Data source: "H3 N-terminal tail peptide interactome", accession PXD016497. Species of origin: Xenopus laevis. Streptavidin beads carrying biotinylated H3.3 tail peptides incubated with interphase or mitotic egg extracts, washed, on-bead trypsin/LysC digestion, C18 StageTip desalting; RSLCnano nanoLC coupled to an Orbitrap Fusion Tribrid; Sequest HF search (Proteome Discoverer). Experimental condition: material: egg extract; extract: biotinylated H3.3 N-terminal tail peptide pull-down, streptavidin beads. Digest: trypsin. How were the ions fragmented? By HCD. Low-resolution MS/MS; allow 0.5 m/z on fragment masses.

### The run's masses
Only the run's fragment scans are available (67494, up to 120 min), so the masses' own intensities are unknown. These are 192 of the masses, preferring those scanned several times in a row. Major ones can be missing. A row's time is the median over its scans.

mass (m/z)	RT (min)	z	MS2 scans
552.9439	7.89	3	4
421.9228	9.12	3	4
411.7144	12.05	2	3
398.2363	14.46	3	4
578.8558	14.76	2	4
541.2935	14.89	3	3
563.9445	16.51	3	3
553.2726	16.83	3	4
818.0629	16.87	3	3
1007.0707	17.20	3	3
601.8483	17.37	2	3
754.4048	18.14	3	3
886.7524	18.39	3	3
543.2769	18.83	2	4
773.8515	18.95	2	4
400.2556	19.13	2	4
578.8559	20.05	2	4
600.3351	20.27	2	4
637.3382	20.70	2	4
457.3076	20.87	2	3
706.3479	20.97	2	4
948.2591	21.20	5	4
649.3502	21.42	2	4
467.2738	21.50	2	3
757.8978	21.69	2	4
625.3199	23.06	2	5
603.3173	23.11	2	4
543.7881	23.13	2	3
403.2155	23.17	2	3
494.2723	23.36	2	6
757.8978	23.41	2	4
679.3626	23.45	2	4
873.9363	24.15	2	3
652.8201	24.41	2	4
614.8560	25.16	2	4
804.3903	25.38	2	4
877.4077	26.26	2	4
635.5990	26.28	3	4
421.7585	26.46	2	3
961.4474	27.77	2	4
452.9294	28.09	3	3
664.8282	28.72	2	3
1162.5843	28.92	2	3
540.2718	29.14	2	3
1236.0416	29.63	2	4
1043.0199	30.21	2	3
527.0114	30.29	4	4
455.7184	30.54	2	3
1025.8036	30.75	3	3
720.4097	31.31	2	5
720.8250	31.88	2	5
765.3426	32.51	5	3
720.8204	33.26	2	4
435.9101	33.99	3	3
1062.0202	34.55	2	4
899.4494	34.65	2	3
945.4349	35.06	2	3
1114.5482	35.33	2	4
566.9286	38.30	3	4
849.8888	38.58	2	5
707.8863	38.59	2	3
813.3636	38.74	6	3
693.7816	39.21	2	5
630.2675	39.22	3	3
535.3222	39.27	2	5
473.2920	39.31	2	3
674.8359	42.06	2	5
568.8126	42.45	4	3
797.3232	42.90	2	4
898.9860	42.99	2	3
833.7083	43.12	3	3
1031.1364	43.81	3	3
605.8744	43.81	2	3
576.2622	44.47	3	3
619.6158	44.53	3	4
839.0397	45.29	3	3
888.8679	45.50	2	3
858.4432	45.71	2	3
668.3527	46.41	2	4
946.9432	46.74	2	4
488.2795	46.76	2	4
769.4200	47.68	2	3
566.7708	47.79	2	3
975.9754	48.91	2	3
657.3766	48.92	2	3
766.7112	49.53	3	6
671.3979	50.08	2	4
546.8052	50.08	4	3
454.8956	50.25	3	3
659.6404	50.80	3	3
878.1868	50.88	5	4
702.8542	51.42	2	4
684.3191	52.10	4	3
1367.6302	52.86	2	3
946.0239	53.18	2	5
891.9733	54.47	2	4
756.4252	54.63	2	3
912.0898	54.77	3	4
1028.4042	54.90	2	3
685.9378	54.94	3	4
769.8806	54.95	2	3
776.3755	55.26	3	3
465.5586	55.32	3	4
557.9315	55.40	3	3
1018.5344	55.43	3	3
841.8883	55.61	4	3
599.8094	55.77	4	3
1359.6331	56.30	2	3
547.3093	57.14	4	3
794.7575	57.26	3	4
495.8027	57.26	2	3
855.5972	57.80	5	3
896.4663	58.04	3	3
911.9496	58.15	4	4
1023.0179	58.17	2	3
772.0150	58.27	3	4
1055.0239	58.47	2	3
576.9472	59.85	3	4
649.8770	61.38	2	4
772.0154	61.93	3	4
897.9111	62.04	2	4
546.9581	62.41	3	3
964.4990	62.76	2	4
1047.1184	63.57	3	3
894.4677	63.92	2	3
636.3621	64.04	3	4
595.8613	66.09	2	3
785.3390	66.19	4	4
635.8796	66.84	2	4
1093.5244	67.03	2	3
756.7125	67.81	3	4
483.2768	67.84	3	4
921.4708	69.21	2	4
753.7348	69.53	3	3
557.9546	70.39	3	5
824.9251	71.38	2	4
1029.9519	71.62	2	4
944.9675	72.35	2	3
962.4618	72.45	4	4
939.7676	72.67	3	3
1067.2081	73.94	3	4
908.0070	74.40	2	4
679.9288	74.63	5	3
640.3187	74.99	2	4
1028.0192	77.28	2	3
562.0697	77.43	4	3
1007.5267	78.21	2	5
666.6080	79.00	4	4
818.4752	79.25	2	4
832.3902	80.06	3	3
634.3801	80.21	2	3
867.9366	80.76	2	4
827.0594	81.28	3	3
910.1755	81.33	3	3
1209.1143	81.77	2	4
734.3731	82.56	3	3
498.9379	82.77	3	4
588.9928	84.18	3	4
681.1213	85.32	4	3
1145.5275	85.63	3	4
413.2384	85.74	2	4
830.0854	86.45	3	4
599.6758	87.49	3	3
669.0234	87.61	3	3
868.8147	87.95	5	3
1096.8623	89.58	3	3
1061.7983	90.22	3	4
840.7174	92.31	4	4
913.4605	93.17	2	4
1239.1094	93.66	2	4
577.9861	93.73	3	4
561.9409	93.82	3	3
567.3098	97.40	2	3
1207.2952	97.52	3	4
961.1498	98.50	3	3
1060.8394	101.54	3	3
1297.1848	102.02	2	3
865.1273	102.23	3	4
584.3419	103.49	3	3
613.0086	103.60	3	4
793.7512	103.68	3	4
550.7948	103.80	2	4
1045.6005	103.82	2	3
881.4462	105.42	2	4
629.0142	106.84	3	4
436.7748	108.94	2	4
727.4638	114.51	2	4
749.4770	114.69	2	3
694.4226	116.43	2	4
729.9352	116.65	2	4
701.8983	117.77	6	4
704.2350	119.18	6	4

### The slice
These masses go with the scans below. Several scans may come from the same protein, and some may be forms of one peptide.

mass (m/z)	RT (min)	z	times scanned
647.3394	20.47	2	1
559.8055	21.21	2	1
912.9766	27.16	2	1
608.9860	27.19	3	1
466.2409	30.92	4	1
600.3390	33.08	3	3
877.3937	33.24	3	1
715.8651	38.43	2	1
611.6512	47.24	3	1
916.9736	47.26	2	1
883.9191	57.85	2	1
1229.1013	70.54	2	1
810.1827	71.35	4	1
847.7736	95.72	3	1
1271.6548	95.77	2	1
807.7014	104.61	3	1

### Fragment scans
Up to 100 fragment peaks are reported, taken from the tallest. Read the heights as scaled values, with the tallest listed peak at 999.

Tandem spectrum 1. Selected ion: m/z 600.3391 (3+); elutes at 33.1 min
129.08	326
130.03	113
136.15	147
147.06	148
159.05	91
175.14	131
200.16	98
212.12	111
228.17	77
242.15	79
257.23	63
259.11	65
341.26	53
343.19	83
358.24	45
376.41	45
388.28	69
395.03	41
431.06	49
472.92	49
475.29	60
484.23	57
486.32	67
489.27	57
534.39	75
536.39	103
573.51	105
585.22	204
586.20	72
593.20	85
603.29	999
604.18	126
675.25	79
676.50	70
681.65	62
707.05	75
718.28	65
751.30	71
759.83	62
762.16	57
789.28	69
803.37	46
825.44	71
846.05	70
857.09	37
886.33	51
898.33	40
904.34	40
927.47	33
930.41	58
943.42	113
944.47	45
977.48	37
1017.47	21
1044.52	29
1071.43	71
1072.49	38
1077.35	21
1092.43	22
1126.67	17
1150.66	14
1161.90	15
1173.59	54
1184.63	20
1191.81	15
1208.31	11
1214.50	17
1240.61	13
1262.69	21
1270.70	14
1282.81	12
Peak identities: [(175.14, "y1 +R"), (1184.63, "y10"), (593.20, "y10++"), (358.24, "b3 +TQK"), (486.32, "b4 +Q"), (707.05, "b12++"), (484.23, "y4-NH3"), (212.12, "b2-H2O"), (536.39, "y9++ or b9++")]
Best hit: TQKQELEDVKVNVLR
Conf.: low, 45%
From: Rho GTPase-activating protein 45 (arhgap45, Q6DE55), if the peptide is right

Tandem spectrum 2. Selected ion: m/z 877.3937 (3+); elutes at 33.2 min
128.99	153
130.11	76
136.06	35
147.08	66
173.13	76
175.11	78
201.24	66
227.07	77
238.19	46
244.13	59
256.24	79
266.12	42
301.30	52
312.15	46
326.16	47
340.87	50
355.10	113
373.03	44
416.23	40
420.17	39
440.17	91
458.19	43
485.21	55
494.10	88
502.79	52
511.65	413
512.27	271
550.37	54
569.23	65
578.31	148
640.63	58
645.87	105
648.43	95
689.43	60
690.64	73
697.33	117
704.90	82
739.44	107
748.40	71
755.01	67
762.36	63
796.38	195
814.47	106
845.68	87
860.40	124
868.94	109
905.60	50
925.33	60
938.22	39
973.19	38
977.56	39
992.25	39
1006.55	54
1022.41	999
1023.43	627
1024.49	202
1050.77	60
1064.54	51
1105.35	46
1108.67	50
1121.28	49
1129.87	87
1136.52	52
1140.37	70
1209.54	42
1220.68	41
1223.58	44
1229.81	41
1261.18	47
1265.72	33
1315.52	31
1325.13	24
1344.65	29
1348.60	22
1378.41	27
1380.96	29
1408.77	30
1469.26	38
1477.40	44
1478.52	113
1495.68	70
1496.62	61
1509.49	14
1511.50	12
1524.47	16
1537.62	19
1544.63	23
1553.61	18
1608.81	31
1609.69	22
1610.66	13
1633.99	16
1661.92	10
Peak identities: [(175.11, "y1 +R"), (312.15, "y2 +H"), (440.17, "y3 +Q"), (569.23, "y4 +E"), (697.33, "y5 +Q"), (796.38, "y6 +V"), (925.33, "y7 +E"), (1022.41, "y8 +P"), (511.65, "y8++"), (173.13, "b2 +AT"), (256.24, "b3 +T[Dehydrated]"), (355.10, "b4 +V"), (1105.35, "b10"), (704.90, "b13++ +AEC"), (1495.68, "b14 +S"), (748.40, "b14++"), (1478.52, "b14-NH3"), (739.44, "b14-H2O++"), (1129.87, "y19-NH3++ or y19-H2O++"), (1023.43, "y8 isotope"), (1496.62, "b14 isotope")]
Best hit: ATT[Dehydrated]VM[Oxidation]NECKEAECSLPEVQEQHR
Conf.: medium, 65%
Other contenders: ATTVM[Oxidation]NECKE[Dehydrated]AECSLPEVQEQHR, very low, 10%; ATTVM[Oxidation]NE[Dehydrated]CKEAECSLPEVQEQHR, very low, 5%
Too few site-determining ions to place the modification firmly.
From: Structural maintenance of chromosomes protein 4 (smc4, P50532), if the peptide is right

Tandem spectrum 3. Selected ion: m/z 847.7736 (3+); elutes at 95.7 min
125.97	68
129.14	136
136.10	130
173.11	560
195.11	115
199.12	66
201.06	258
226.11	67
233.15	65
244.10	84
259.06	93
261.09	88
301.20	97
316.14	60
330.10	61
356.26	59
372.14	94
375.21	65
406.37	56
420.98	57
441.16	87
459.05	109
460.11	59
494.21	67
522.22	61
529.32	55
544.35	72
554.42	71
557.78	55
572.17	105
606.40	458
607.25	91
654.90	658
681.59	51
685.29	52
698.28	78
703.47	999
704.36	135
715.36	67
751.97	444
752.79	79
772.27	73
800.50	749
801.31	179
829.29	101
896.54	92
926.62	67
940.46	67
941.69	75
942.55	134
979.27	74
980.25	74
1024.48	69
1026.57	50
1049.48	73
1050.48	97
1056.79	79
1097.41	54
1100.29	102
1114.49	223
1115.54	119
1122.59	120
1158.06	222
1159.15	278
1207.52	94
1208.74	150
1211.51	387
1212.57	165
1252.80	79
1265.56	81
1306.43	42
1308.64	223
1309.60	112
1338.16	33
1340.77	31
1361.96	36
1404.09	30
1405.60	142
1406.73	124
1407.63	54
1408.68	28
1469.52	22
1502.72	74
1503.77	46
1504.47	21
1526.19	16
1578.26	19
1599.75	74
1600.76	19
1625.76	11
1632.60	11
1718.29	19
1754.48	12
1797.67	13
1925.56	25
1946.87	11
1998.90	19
Peak identities: [(1114.49, "y11"), (557.78, "y11++"), (1211.51, "y12 +P"), (606.40, "y12++"), (1308.64, "y13 +P"), (654.90, "y13++"), (1405.60, "y14 +P"), (703.47, "y14++"), (1502.72, "y15 +P"), (751.97, "y15++"), (1599.75, "y16 +P"), (800.50, "y16++"), (201.06, "b2 +SL"), (330.10, "b3 +E"), (459.05, "b4 +E"), (572.17, "b5 +I"), (685.29, "b6 +L"), (772.27, "b7 +S"), (829.29, "b8 +G"), (942.55, "b9 +I"), (1100.29, "b22++"), (441.16, "b4-H2O"), (173.11, "a2"), (544.35, "a5"), (1115.54, "y11 isotope"), (1212.57, "y12 isotope"), (1309.60, "y13 isotope"), (1406.73, "y14 isotope"), (1503.77, "y15 isotope"), (1600.76, "y16 isotope")]
Best hit: SLEEILSGIPPPPPPAMTNEAGAPR
Conf.: high, 98%
From: Structural maintenance of chromosomes protein 4 (smc4, P50532)

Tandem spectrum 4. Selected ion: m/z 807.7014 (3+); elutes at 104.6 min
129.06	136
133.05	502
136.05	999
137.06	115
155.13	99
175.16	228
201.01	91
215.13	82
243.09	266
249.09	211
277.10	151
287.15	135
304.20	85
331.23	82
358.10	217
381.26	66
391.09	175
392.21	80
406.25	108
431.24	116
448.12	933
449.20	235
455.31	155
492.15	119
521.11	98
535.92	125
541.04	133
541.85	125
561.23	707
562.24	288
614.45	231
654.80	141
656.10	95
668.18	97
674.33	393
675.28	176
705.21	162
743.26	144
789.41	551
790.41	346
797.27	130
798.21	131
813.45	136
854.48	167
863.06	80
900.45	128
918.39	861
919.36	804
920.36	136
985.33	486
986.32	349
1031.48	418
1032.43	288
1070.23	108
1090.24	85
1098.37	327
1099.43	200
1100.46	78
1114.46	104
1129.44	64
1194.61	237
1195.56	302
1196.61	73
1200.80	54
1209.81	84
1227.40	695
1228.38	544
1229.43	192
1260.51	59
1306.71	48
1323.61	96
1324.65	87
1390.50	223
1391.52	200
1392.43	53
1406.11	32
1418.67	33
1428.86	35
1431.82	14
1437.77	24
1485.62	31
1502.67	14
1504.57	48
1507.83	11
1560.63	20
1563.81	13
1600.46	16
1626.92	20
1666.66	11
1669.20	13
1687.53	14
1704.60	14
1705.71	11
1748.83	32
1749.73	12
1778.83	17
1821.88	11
Peak identities: [(175.16, "y1 +R"), (304.20, "y2 +E"), (391.09, "y3 +S"), (448.12, "y4 +G"), (561.23, "y5 +I"), (674.33, "y6 +I"), (789.41, "y7 +D"), (918.39, "y8 +E"), (1031.48, "y9 +L"), (1194.61, "y10 +Y"), (1323.61, "y11 +E"), (287.15, "b3 +GQT"), (277.10, "b5++ +EH"), (668.18, "b6 +D"), (797.27, "b7 +E"), (985.33, "b9 +GM"), (1098.37, "b10 +L"), (1227.40, "b11 +E"), (614.45, "b11++"), (1390.50, "b12 +Y"), (900.45, "y8-H2O"), (1306.71, "y11-NH3"), (1418.67, "y12-H2O"), (1485.62, "b13-H2O"), (743.26, "b13-H2O++"), (136.05, "imm(Y)"), (449.20, "y4 isotope"), (562.24, "y5 isotope"), (675.28, "y6 isotope"), (790.41, "y7 isotope"), (986.32, "b9 isotope"), (1032.43, "y9 isotope"), (1099.43, "b10 isotope"), (1228.38, "b11 isotope"), (1324.65, "y11 isotope"), (1391.52, "b12 isotope")]
Best hit: GQTEHDEGMLEYLEDIIGSER
Conf.: high, 99%
From: Structural maintenance of chromosomes protein 4 (smc4, P50532)

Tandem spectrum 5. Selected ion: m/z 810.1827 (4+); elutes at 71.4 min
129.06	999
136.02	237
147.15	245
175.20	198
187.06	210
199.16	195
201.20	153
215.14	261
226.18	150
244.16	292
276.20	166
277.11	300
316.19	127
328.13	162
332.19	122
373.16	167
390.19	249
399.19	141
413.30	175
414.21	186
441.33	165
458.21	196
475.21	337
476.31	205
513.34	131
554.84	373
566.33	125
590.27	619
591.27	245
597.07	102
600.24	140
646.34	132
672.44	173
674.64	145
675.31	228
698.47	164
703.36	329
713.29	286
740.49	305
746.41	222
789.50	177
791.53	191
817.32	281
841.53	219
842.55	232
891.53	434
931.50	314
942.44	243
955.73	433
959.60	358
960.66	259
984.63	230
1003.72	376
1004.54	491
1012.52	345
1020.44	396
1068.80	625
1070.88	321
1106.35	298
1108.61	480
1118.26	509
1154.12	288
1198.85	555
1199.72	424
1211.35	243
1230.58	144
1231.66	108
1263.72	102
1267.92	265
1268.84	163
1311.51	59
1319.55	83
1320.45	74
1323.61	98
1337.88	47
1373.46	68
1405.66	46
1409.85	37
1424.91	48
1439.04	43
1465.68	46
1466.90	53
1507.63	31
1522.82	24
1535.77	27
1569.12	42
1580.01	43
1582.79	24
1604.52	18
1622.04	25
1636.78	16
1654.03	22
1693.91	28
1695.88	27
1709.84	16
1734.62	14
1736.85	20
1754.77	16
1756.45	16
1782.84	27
Peak identities: [(175.20, "y1 +R"), (276.20, "y2 +T"), (475.21, "y4 +QA"), (590.27, "y5 +D"), (703.36, "y6 +L"), (817.32, "y7 +N"), (931.50, "y8 +N"), (959.60, "y17++"), (1198.85, "y21++"), (1569.12, "y27++"), (600.24, "b5"), (713.29, "b6 +I"), (1466.90, "b12"), (1012.52, "b17++"), (675.31, "b17+++"), (1068.80, "b18++ +I"), (1118.26, "b19++ +V"), (1154.12, "b20++ +A"), (1267.92, "b22++ +NN"), (458.21, "y4-NH3"), (1522.82, "b27-H2O++"), (841.53, "b7 or y15-H2O++"), (1319.55, "b11 or y23++"), (136.02, "imm(Y)"), (591.27, "y5 isotope")]
Best hit: VKDEQIKPAFYFALRDTIVANNLDQATR via the M+1 peak
Conf.: high, 98%
From: Structural maintenance of chromosomes protein 4 (smc4, P50532)

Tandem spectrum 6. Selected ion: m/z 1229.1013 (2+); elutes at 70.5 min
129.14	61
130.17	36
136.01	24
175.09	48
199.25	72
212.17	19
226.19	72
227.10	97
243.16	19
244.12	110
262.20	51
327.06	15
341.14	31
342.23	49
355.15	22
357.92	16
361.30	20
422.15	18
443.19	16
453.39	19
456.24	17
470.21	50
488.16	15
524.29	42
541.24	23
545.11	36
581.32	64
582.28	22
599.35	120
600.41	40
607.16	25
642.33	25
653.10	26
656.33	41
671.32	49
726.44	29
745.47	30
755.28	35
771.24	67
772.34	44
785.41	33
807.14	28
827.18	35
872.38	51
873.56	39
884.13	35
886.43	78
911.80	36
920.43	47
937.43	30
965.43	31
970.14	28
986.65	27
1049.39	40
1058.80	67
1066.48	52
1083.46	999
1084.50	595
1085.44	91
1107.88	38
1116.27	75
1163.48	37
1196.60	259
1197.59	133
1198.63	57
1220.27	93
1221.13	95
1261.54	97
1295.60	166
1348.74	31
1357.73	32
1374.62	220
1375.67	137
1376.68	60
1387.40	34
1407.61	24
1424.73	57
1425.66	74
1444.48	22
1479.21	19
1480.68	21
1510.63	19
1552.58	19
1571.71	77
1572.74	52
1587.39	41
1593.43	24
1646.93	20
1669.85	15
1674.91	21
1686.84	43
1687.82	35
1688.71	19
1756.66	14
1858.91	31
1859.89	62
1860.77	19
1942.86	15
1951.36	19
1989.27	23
Peak identities: [(175.09, "y1 +R"), (262.20, "y2 +S"), (524.29, "y4 +YV"), (671.32, "y5 +F"), (785.41, "y6 +N"), (872.38, "y7 +S"), (1083.46, "y9 +PN"), (1196.60, "y10 +I"), (1295.60, "y11 +V"), (1424.73, "y12 +E"), (1571.71, "y13 +F"), (1686.84, "y14 +D"), (1858.91, "y16 +GD"), (227.10, "b2 +II"), (342.23, "b3 +D"), (470.21, "b4 +K"), (599.35, "b5 +E"), (656.33, "b6 +G"), (771.24, "b7 +D"), (886.43, "b8 +D"), (1261.54, "b11 +FEV"), (1374.62, "b12 +I"), (244.12, "y2-H2O"), (1066.48, "y9-NH3"), (1407.61, "y12-NH3"), (581.32, "b5-H2O"), (1357.73, "b12-NH3"), (199.25, "a2"), (1220.27, "parent-H2O++"), (136.01, "imm(Y)"), (600.41, "b5 isotope"), (1084.50, "y9 isotope"), (1197.59, "y10 isotope"), (1375.67, "b12 isotope"), (1572.74, "y13 isotope"), (1687.82, "y14 isotope")]
Best hit: IIDKEGDDFEVIPNSNFYVSR
Conf.: high, 99%
From: Structural maintenance of chromosomes protein 4 (smc4, P50532)

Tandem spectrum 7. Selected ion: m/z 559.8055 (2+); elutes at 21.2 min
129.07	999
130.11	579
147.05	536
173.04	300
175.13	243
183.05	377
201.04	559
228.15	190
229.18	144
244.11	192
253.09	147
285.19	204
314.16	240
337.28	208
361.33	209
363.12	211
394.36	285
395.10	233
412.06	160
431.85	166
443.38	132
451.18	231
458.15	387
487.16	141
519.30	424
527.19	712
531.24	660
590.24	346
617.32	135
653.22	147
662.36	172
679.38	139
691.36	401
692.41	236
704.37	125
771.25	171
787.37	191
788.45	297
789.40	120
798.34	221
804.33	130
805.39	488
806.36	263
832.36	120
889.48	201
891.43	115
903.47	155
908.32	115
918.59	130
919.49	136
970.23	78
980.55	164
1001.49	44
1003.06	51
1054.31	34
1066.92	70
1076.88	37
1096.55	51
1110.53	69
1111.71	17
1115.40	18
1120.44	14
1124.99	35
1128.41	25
Peak identities: [(147.05, "y1 +K"), (361.33, "y3 +TL"), (519.30, "y5 +SA"), (590.24, "y6 +A"), (691.36, "y7 +T"), (805.39, "y8 +N"), (918.59, "y9 +L"), (201.04, "b2 +EA"), (314.16, "b3 +L"), (129.07, "y1-H2O"), (337.28, "y7-H2O++"), (787.37, "y8-H2O"), (394.36, "y8-H2O++"), (183.05, "b2-H2O"), (173.04, "a2"), (692.41, "y7 isotope"), (806.36, "y8 isotope")]
Best hit: EALNTASATLK
Conf.: high, 99%
From: Structural maintenance of chromosomes protein 4 (smc4, P50532)

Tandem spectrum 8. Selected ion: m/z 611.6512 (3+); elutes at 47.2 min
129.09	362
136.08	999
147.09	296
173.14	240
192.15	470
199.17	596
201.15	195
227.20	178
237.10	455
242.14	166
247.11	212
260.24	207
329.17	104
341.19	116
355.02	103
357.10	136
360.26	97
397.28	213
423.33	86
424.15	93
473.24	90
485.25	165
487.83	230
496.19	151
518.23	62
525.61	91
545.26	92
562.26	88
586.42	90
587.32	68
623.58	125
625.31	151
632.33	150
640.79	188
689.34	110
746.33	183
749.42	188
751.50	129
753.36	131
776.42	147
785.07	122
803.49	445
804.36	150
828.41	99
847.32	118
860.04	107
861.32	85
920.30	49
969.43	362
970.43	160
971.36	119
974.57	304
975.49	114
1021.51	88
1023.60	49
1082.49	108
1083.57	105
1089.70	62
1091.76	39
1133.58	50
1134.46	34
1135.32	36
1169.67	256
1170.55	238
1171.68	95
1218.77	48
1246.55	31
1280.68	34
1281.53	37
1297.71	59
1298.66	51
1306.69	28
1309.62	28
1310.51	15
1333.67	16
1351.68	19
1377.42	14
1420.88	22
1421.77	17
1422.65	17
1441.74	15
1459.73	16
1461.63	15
Peak identities: [(147.09, "y1 +K"), (260.24, "y2 +L"), (397.28, "y3 +H"), (199.17, "y3++"), (496.19, "y4 +V"), (625.31, "y5 +E"), (753.36, "y6 +Q"), (969.43, "y8 +SE"), (485.25, "y8++"), (1082.49, "y9 +L"), (1169.67, "y10 +S"), (1297.71, "y11 +Q"), (749.42, "y13++ +SL"), (785.07, "y14++ +A"), (423.33, "b4"), (751.50, "b7 +LQS"), (129.09, "y1-H2O"), (242.14, "y2-H2O"), (1280.68, "y11-NH3"), (247.11, "b2-H2O"), (518.23, "b5-H2O"), (237.10, "a2"), (1309.62, "a12"), (136.08, "imm(Y)"), (970.43, "y8 isotope"), (1170.55, "y10 isotope"), (1298.66, "y11 isotope")]
Best hit: YTASLQSLSEQEVHLK
Conf.: high, 99%
From: Structural maintenance of chromosomes protein 4 (smc4, P50532)

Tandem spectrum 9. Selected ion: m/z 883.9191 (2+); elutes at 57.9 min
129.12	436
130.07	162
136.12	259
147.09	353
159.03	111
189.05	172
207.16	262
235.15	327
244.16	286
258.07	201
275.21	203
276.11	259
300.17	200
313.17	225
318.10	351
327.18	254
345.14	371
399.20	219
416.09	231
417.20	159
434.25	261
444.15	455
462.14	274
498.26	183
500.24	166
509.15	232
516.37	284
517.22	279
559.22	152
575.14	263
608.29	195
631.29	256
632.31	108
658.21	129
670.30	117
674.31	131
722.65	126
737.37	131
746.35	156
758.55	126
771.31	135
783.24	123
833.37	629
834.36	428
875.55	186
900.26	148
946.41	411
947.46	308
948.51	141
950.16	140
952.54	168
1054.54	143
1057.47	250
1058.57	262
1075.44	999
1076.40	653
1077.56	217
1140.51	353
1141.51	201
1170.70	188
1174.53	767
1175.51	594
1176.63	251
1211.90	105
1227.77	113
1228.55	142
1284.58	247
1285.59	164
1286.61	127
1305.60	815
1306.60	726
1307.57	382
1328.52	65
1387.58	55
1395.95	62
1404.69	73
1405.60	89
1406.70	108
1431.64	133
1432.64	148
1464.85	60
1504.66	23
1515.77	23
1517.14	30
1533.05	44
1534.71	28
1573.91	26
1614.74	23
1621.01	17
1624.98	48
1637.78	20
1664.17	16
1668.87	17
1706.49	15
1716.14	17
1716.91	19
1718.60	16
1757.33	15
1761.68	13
Peak identities: [(147.09, "y1 +K"), (275.21, "y2 +Q"), (516.37, "y4 +QL"), (631.29, "y5 +D"), (746.35, "y6 +D"), (833.37, "y7 +S"), (946.41, "y8 +I"), (1075.44, "y9 +E"), (1174.53, "y10 +V"), (1305.60, "y11 +M"), (1404.69, "y12 +V"), (189.05, "b2 +MG"), (276.11, "b3 +S"), (462.14, "b5 +SV"), (129.12, "y1-H2O"), (498.26, "y4-H2O"), (1057.47, "y9-H2O"), (1387.58, "y12-NH3"), (737.37, "y13-H2O++"), (345.14, "b4-H2O"), (444.15, "b5-H2O"), (575.14, "b6-H2O"), (674.31, "b7-H2O"), (434.25, "a5"), (258.07, "b3-H2O or y2-NH3"), (632.31, "y5 isotope"), (834.36, "y7 isotope"), (947.46, "y8 isotope"), (1076.40, "y9 isotope"), (1175.51, "y10 isotope"), (1306.60, "y11 isotope")]
Best hit: MGSSVMVEISDDQLQK
Conf.: high, 99%
From: Structural maintenance of chromosomes protein 4 (smc4, P50532)

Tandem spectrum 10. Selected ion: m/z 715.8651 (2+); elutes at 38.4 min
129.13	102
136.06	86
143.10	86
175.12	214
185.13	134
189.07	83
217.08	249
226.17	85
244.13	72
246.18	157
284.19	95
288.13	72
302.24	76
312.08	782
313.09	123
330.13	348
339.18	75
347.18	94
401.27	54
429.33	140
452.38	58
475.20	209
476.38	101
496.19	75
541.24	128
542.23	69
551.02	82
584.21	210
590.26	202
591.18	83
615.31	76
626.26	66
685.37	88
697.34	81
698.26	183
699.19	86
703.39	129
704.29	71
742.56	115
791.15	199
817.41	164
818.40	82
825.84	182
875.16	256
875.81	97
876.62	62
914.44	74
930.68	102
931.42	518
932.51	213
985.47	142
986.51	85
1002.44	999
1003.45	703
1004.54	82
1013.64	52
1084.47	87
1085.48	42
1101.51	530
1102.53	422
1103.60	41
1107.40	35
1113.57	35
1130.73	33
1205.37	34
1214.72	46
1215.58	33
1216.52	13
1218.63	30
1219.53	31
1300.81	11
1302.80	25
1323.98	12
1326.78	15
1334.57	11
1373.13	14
Peak identities: [(175.12, "y1 +R"), (347.18, "y3 +AT"), (475.20, "y4 +Q"), (590.26, "y5 +D"), (703.39, "y6 +L"), (817.41, "y7 +N"), (931.42, "y8 +N"), (1002.44, "y9 +A"), (1101.51, "y10 +V"), (1214.72, "y11 +I"), (217.08, "b2 +DT"), (330.13, "b3 +I"), (429.33, "b4 +V"), (1084.47, "b10"), (685.37, "y6-H2O"), (914.44, "y8-NH3"), (985.47, "y9-NH3"), (312.08, "b3-H2O"), (189.07, "a2"), (302.24, "a3"), (401.27, "a4"), (591.18, "y5 isotope"), (704.29, "y6 isotope"), (818.40, "y7 isotope"), (932.51, "y8 isotope"), (986.51, "y9-NH3 isotope"), (1003.45, "y9 isotope"), (1085.48, "b10 isotope"), (1102.53, "y10 isotope"), (1215.58, "y11 isotope")]
Best hit: DTIVANNLDQATR
Conf.: high, 99%
From: Structural maintenance of chromosomes protein 4 (smc4, P50532)

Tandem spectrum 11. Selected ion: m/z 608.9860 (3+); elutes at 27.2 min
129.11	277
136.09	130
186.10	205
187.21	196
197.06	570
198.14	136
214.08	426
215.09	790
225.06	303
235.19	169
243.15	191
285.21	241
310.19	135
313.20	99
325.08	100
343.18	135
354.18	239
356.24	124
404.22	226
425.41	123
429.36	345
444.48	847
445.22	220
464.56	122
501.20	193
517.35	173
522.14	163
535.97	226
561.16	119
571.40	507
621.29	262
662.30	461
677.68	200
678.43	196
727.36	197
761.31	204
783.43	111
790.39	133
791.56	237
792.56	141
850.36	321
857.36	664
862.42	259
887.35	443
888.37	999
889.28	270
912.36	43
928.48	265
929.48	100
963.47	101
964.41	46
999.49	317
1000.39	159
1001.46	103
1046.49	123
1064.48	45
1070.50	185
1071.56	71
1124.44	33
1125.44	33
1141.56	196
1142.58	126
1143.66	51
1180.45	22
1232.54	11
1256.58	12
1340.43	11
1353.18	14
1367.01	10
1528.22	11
Peak identities: [(517.35, "y4"), (857.36, "y7 +PDK"), (429.36, "y7++"), (928.48, "y8 +A"), (464.56, "y8++"), (310.19, "y8+++"), (999.49, "y9 +A"), (1070.50, "y10 +A"), (535.97, "y10++"), (1141.56, "y11 +A"), (571.40, "y11++"), (621.29, "y12++ +V"), (677.68, "y13++ +N"), (243.15, "b2 +EL"), (1180.45, "b12"), (129.11, "y1-H2O"), (1124.44, "y11-NH3"), (225.06, "b2-H2O"), (354.18, "b3-H2O"), (215.09, "a2"), (727.36, "y14++ or a7"), (929.48, "y8 isotope"), (1000.39, "y9 isotope"), (1071.56, "y10 isotope"), (1142.58, "y11 isotope")]
Best hit: ELEVNVAAAAPDKNQQK
Conf.: high, 99%
From: Structural maintenance of chromosomes protein 4 (smc4, P50532)

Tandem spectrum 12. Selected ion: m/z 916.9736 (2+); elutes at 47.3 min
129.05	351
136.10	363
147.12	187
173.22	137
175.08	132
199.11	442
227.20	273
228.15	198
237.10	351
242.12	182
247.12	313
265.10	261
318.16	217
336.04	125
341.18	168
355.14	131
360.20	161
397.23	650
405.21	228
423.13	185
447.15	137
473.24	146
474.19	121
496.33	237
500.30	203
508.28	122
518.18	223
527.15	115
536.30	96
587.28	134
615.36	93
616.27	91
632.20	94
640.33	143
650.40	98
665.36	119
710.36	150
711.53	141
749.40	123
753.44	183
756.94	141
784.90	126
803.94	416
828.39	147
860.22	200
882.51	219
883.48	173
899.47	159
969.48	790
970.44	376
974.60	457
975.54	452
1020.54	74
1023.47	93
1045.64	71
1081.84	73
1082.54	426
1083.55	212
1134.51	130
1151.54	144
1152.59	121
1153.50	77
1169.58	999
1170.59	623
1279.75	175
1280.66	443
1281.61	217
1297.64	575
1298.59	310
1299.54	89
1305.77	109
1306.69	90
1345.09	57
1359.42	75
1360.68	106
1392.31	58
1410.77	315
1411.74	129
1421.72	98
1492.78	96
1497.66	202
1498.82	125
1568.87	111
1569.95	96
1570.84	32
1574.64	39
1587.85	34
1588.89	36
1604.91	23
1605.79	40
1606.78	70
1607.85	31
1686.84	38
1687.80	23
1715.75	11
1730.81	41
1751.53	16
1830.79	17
The same neutral mass as scan 8, in a different charge state and at about the same time. Recurring here: that scan's y4, y6, y8, y9, y10, y11, y13++ and y14++.
Peak identities: [(147.12, "y1 +K"), (397.23, "y3 +HL"), (496.33, "y4 +V"), (753.44, "y6 +QE"), (882.51, "y7 +E"), (969.48, "y8 +S"), (1082.54, "y9 +L"), (1169.58, "y10 +S"), (1297.64, "y11 +Q"), (1410.77, "y12 +L"), (1497.66, "y13 +S"), (749.40, "y13++"), (1568.87, "y14 +A"), (784.90, "y14++"), (265.10, "b2 +YT"), (336.04, "b3 +A"), (423.13, "b4 +S"), (536.30, "b5 +L"), (1686.84, "b15"), (129.05, "y1-H2O"), (242.12, "y2-H2O"), (1151.54, "y10-H2O"), (1280.66, "y11-NH3"), (640.33, "y11-H2O++"), (247.12, "b2-H2O"), (318.16, "b3-H2O"), (405.21, "b4-H2O"), (518.18, "b5-H2O"), (237.10, "a2"), (508.28, "a5"), (970.44, "y8 isotope"), (1083.55, "y9 isotope"), (1170.59, "y10 isotope"), (1281.61, "y11-NH3 isotope"), (1298.59, "y11 isotope"), (1411.74, "y12 isotope"), (1498.82, "y13 isotope"), (1569.95, "y14 isotope"), (1687.80, "b15 isotope")]
Best hit: YTASLQSLSEQEVHLK
Conf.: high, 99%
From: Structural maintenance of chromosomes protein 4 (smc4, P50532)

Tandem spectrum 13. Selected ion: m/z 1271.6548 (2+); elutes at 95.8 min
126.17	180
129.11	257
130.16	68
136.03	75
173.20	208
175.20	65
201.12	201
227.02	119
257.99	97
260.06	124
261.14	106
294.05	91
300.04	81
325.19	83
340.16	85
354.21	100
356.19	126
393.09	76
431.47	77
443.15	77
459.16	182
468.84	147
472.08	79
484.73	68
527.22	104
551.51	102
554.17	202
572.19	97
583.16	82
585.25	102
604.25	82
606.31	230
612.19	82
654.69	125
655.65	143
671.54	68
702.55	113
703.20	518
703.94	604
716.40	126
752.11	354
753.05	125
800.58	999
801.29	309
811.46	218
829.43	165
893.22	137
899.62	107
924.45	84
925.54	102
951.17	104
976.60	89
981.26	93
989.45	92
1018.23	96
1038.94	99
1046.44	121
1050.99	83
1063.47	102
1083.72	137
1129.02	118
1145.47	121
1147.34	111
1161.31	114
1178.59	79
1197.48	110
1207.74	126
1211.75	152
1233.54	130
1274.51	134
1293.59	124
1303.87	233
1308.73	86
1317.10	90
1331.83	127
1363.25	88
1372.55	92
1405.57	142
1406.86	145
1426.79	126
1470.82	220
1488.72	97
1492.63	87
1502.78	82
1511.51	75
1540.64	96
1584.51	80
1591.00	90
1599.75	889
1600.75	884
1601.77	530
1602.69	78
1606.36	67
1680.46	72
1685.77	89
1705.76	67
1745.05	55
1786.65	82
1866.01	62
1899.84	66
Peak identities: [(175.20, "y1 +R"), (606.31, "y12++"), (1308.73, "y13 +P"), (1405.57, "y14 +P"), (703.20, "y14++"), (1502.78, "y15 +P"), (752.11, "y15++"), (1599.75, "y16 +P"), (800.58, "y16++"), (201.12, "b2 +SL"), (459.16, "b4 +EE"), (572.19, "b5 +I"), (829.43, "b8 +LSG"), (1233.54, "b12"), (325.19, "y3-H2O"), (554.17, "b5-H2O"), (811.46, "b8-H2O"), (924.45, "b9-H2O"), (173.20, "a2"), (1600.75, "y16 isotope")]
Best hit: SLEEILSGIPPPPPPAMTNEAGAPR via the M+1 peak
Conf.: fairly high, 90%
From: Structural maintenance of chromosomes protein 4 (smc4, P50532)

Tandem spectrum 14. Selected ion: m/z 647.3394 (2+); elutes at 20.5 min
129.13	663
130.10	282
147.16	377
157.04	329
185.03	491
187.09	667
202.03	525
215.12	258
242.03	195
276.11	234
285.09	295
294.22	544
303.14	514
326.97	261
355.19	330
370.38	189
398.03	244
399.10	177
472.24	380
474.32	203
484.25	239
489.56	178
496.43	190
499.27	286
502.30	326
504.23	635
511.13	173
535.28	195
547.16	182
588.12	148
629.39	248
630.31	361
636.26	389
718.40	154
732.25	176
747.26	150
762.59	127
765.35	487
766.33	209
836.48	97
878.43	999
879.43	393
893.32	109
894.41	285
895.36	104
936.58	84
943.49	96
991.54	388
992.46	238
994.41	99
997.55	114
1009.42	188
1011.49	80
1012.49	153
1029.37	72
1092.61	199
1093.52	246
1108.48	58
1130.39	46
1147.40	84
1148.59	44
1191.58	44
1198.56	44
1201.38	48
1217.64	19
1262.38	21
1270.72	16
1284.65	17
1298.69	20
Peak identities: [(147.16, "y1 +K"), (276.11, "y2 +E"), (535.28, "y4 +MK"), (636.26, "y5 +T"), (765.35, "y6 +E"), (878.43, "y7 +L"), (991.54, "y8 +L"), (496.43, "y8++"), (1092.61, "y9 +T"), (202.03, "b2 +SN"), (303.14, "b3 +T"), (1147.40, "b10"), (129.13, "y1-H2O"), (185.03, "b2-NH3"), (285.09, "b3-H2O"), (1130.39, "b10-NH3"), (766.33, "y6 isotope"), (879.43, "y7 isotope"), (992.46, "y8 isotope"), (1148.59, "b10 isotope")]
Best hit: SNTLLETMKEK
Conf.: high, 99%
From: Structural maintenance of chromosomes protein 4 (smc4, P50532)

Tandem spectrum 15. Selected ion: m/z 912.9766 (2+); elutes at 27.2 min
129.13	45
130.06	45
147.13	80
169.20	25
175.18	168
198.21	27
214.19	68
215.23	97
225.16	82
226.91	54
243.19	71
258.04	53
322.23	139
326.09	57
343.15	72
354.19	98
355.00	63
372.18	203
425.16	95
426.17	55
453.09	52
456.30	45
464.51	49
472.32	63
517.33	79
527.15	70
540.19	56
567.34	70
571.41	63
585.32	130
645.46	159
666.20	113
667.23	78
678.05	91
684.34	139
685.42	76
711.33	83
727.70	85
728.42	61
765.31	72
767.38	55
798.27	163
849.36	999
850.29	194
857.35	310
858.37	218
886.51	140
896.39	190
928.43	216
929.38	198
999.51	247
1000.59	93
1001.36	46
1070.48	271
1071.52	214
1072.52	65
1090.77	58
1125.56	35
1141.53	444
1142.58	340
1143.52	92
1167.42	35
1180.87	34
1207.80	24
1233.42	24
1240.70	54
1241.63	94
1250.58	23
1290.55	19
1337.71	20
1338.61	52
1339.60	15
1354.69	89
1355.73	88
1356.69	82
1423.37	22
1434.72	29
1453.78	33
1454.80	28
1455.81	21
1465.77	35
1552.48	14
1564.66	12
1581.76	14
Same neutral mass as scan 11, in a different charge state and at about the same time. Shared peaks include scan 11's y4, y7, y8, y9, y10, y11, y11++ and y13++.
Peak identities: [(147.13, "y1 +K"), (517.33, "y4 +NQQ"), (645.46, "y5 +K"), (857.35, "y7 +PD"), (928.43, "y8 +A"), (999.51, "y9 +A"), (1070.48, "y10 +A"), (1141.53, "y11 +A"), (571.41, "y11++"), (1240.70, "y12 +V"), (1354.69, "y13 +N"), (678.05, "y13++"), (1453.78, "y14 +V"), (727.70, "y14++"), (243.19, "b2 +EL"), (372.18, "b3 +E"), (585.32, "b5 +VN"), (684.34, "b6 +V"), (129.13, "y1-H2O"), (258.04, "y2-NH3"), (1337.71, "y13-NH3"), (225.16, "b2-H2O"), (354.19, "b3-H2O"), (453.09, "b4-H2O"), (567.34, "b5-H2O"), (666.20, "b6-H2O"), (215.23, "a2"), (685.42, "b6 isotope"), (858.37, "y7 isotope"), (1000.59, "y9 isotope"), (1071.52, "y10 isotope"), (1142.58, "y11 isotope"), (1355.73, "y13 isotope"), (1454.80, "y14 isotope")]
Best hit: ELEVNVAAAAPDKNQQK
Conf.: high, 99%
From: Structural maintenance of chromosomes protein 4 (smc4, P50532)

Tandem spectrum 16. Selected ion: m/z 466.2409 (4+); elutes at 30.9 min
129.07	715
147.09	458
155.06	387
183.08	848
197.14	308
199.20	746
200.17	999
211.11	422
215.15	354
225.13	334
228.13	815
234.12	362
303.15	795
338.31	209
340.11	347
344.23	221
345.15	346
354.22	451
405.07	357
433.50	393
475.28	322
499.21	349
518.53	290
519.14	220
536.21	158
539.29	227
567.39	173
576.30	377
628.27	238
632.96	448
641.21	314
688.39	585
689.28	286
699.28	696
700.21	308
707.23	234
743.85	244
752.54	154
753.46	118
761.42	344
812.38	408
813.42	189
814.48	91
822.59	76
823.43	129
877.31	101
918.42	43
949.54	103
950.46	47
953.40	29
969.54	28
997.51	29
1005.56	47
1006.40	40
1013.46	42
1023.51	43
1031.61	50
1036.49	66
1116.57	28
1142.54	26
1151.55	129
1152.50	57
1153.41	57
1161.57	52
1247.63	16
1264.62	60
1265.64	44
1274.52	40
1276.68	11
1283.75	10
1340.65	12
Peak identities: [(147.09, "y1 +K"), (234.12, "y2 +S"), (499.21, "y4 +HQ"), (628.27, "y5 +E"), (699.28, "y6 +A"), (812.38, "y7 +I"), (949.54, "y8 +H"), (475.28, "y8++"), (1036.49, "y9 +S"), (518.53, "y9++"), (1151.55, "y10 +D"), (576.30, "y10++"), (1264.62, "y11 +I"), (632.96, "y11++"), (761.42, "y13++ +EQ"), (228.13, "b2 +LN"), (129.07, "y1-H2O"), (344.23, "y3-H2O"), (345.15, "y3-NH3"), (567.39, "y10-H2O++"), (752.54, "y13-H2O++"), (211.11, "b2-NH3"), (200.17, "a2"), (700.21, "y6 isotope"), (813.42, "y7 isotope"), (950.46, "y8 isotope"), (1152.50, "y10 isotope"), (1265.64, "y11 isotope")]
Best hit: LNIEQIDSHIAEHQSK
Conf.: high, 99%
From: Structural maintenance of chromosomes protein 4 (smc4, P50532)

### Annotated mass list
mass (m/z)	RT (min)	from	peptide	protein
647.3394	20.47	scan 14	SNTLLETMKEK	smc4
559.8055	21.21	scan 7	EALNTASATLK	smc4
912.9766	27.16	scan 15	ELEVNVAAAAPDKNQQK	smc4
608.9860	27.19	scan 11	ELEVNVAAAAPDKNQQK	smc4
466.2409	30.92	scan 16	LNIEQIDSHIAEHQSK	smc4
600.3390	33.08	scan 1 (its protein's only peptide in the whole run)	TQKQELEDVKVNVLR (only a guess)	arhgap45, if the peptide is right (rests on one peptide)
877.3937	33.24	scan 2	ATT[Dehydrated]VM[Oxidation]NECKEAECSLPEVQEQHR (uncertain)	smc4, if the peptide is right
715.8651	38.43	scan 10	DTIVANNLDQATR	smc4
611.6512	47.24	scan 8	YTASLQSLSEQEVHLK	smc4
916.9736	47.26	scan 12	YTASLQSLSEQEVHLK	smc4
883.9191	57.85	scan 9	MGSSVMVEISDDQLQK	smc4
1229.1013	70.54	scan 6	IIDKEGDDFEVIPNSNFYVSR	smc4
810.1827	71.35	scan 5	VKDEQIKPAFYFALRDTIVANNLDQATR via the M+1 peak	smc4
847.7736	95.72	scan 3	SLEEILSGIPPPPPPAMTNEAGAPR	smc4
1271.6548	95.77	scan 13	SLEEILSGIPPPPPPAMTNEAGAPR via the M+1 peak	smc4
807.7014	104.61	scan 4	GQTEHDEGMLEYLEDIIGSER	smc4

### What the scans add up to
- Scans 3, 4, 5, 6, 7, 8, 9, 10, 11, 12, 13, 14, 15 and 16: 11 peptides of Structural maintenance of chromosomes protein 4 (smc4, P50532). These scans cover residues 51-75, 161-181, 236-256, 349-359, 519-529, 693-720, 757-772, 815-830, 835-851 and 1010-1025 of its 1290 residues. Scan 2 may belong here too.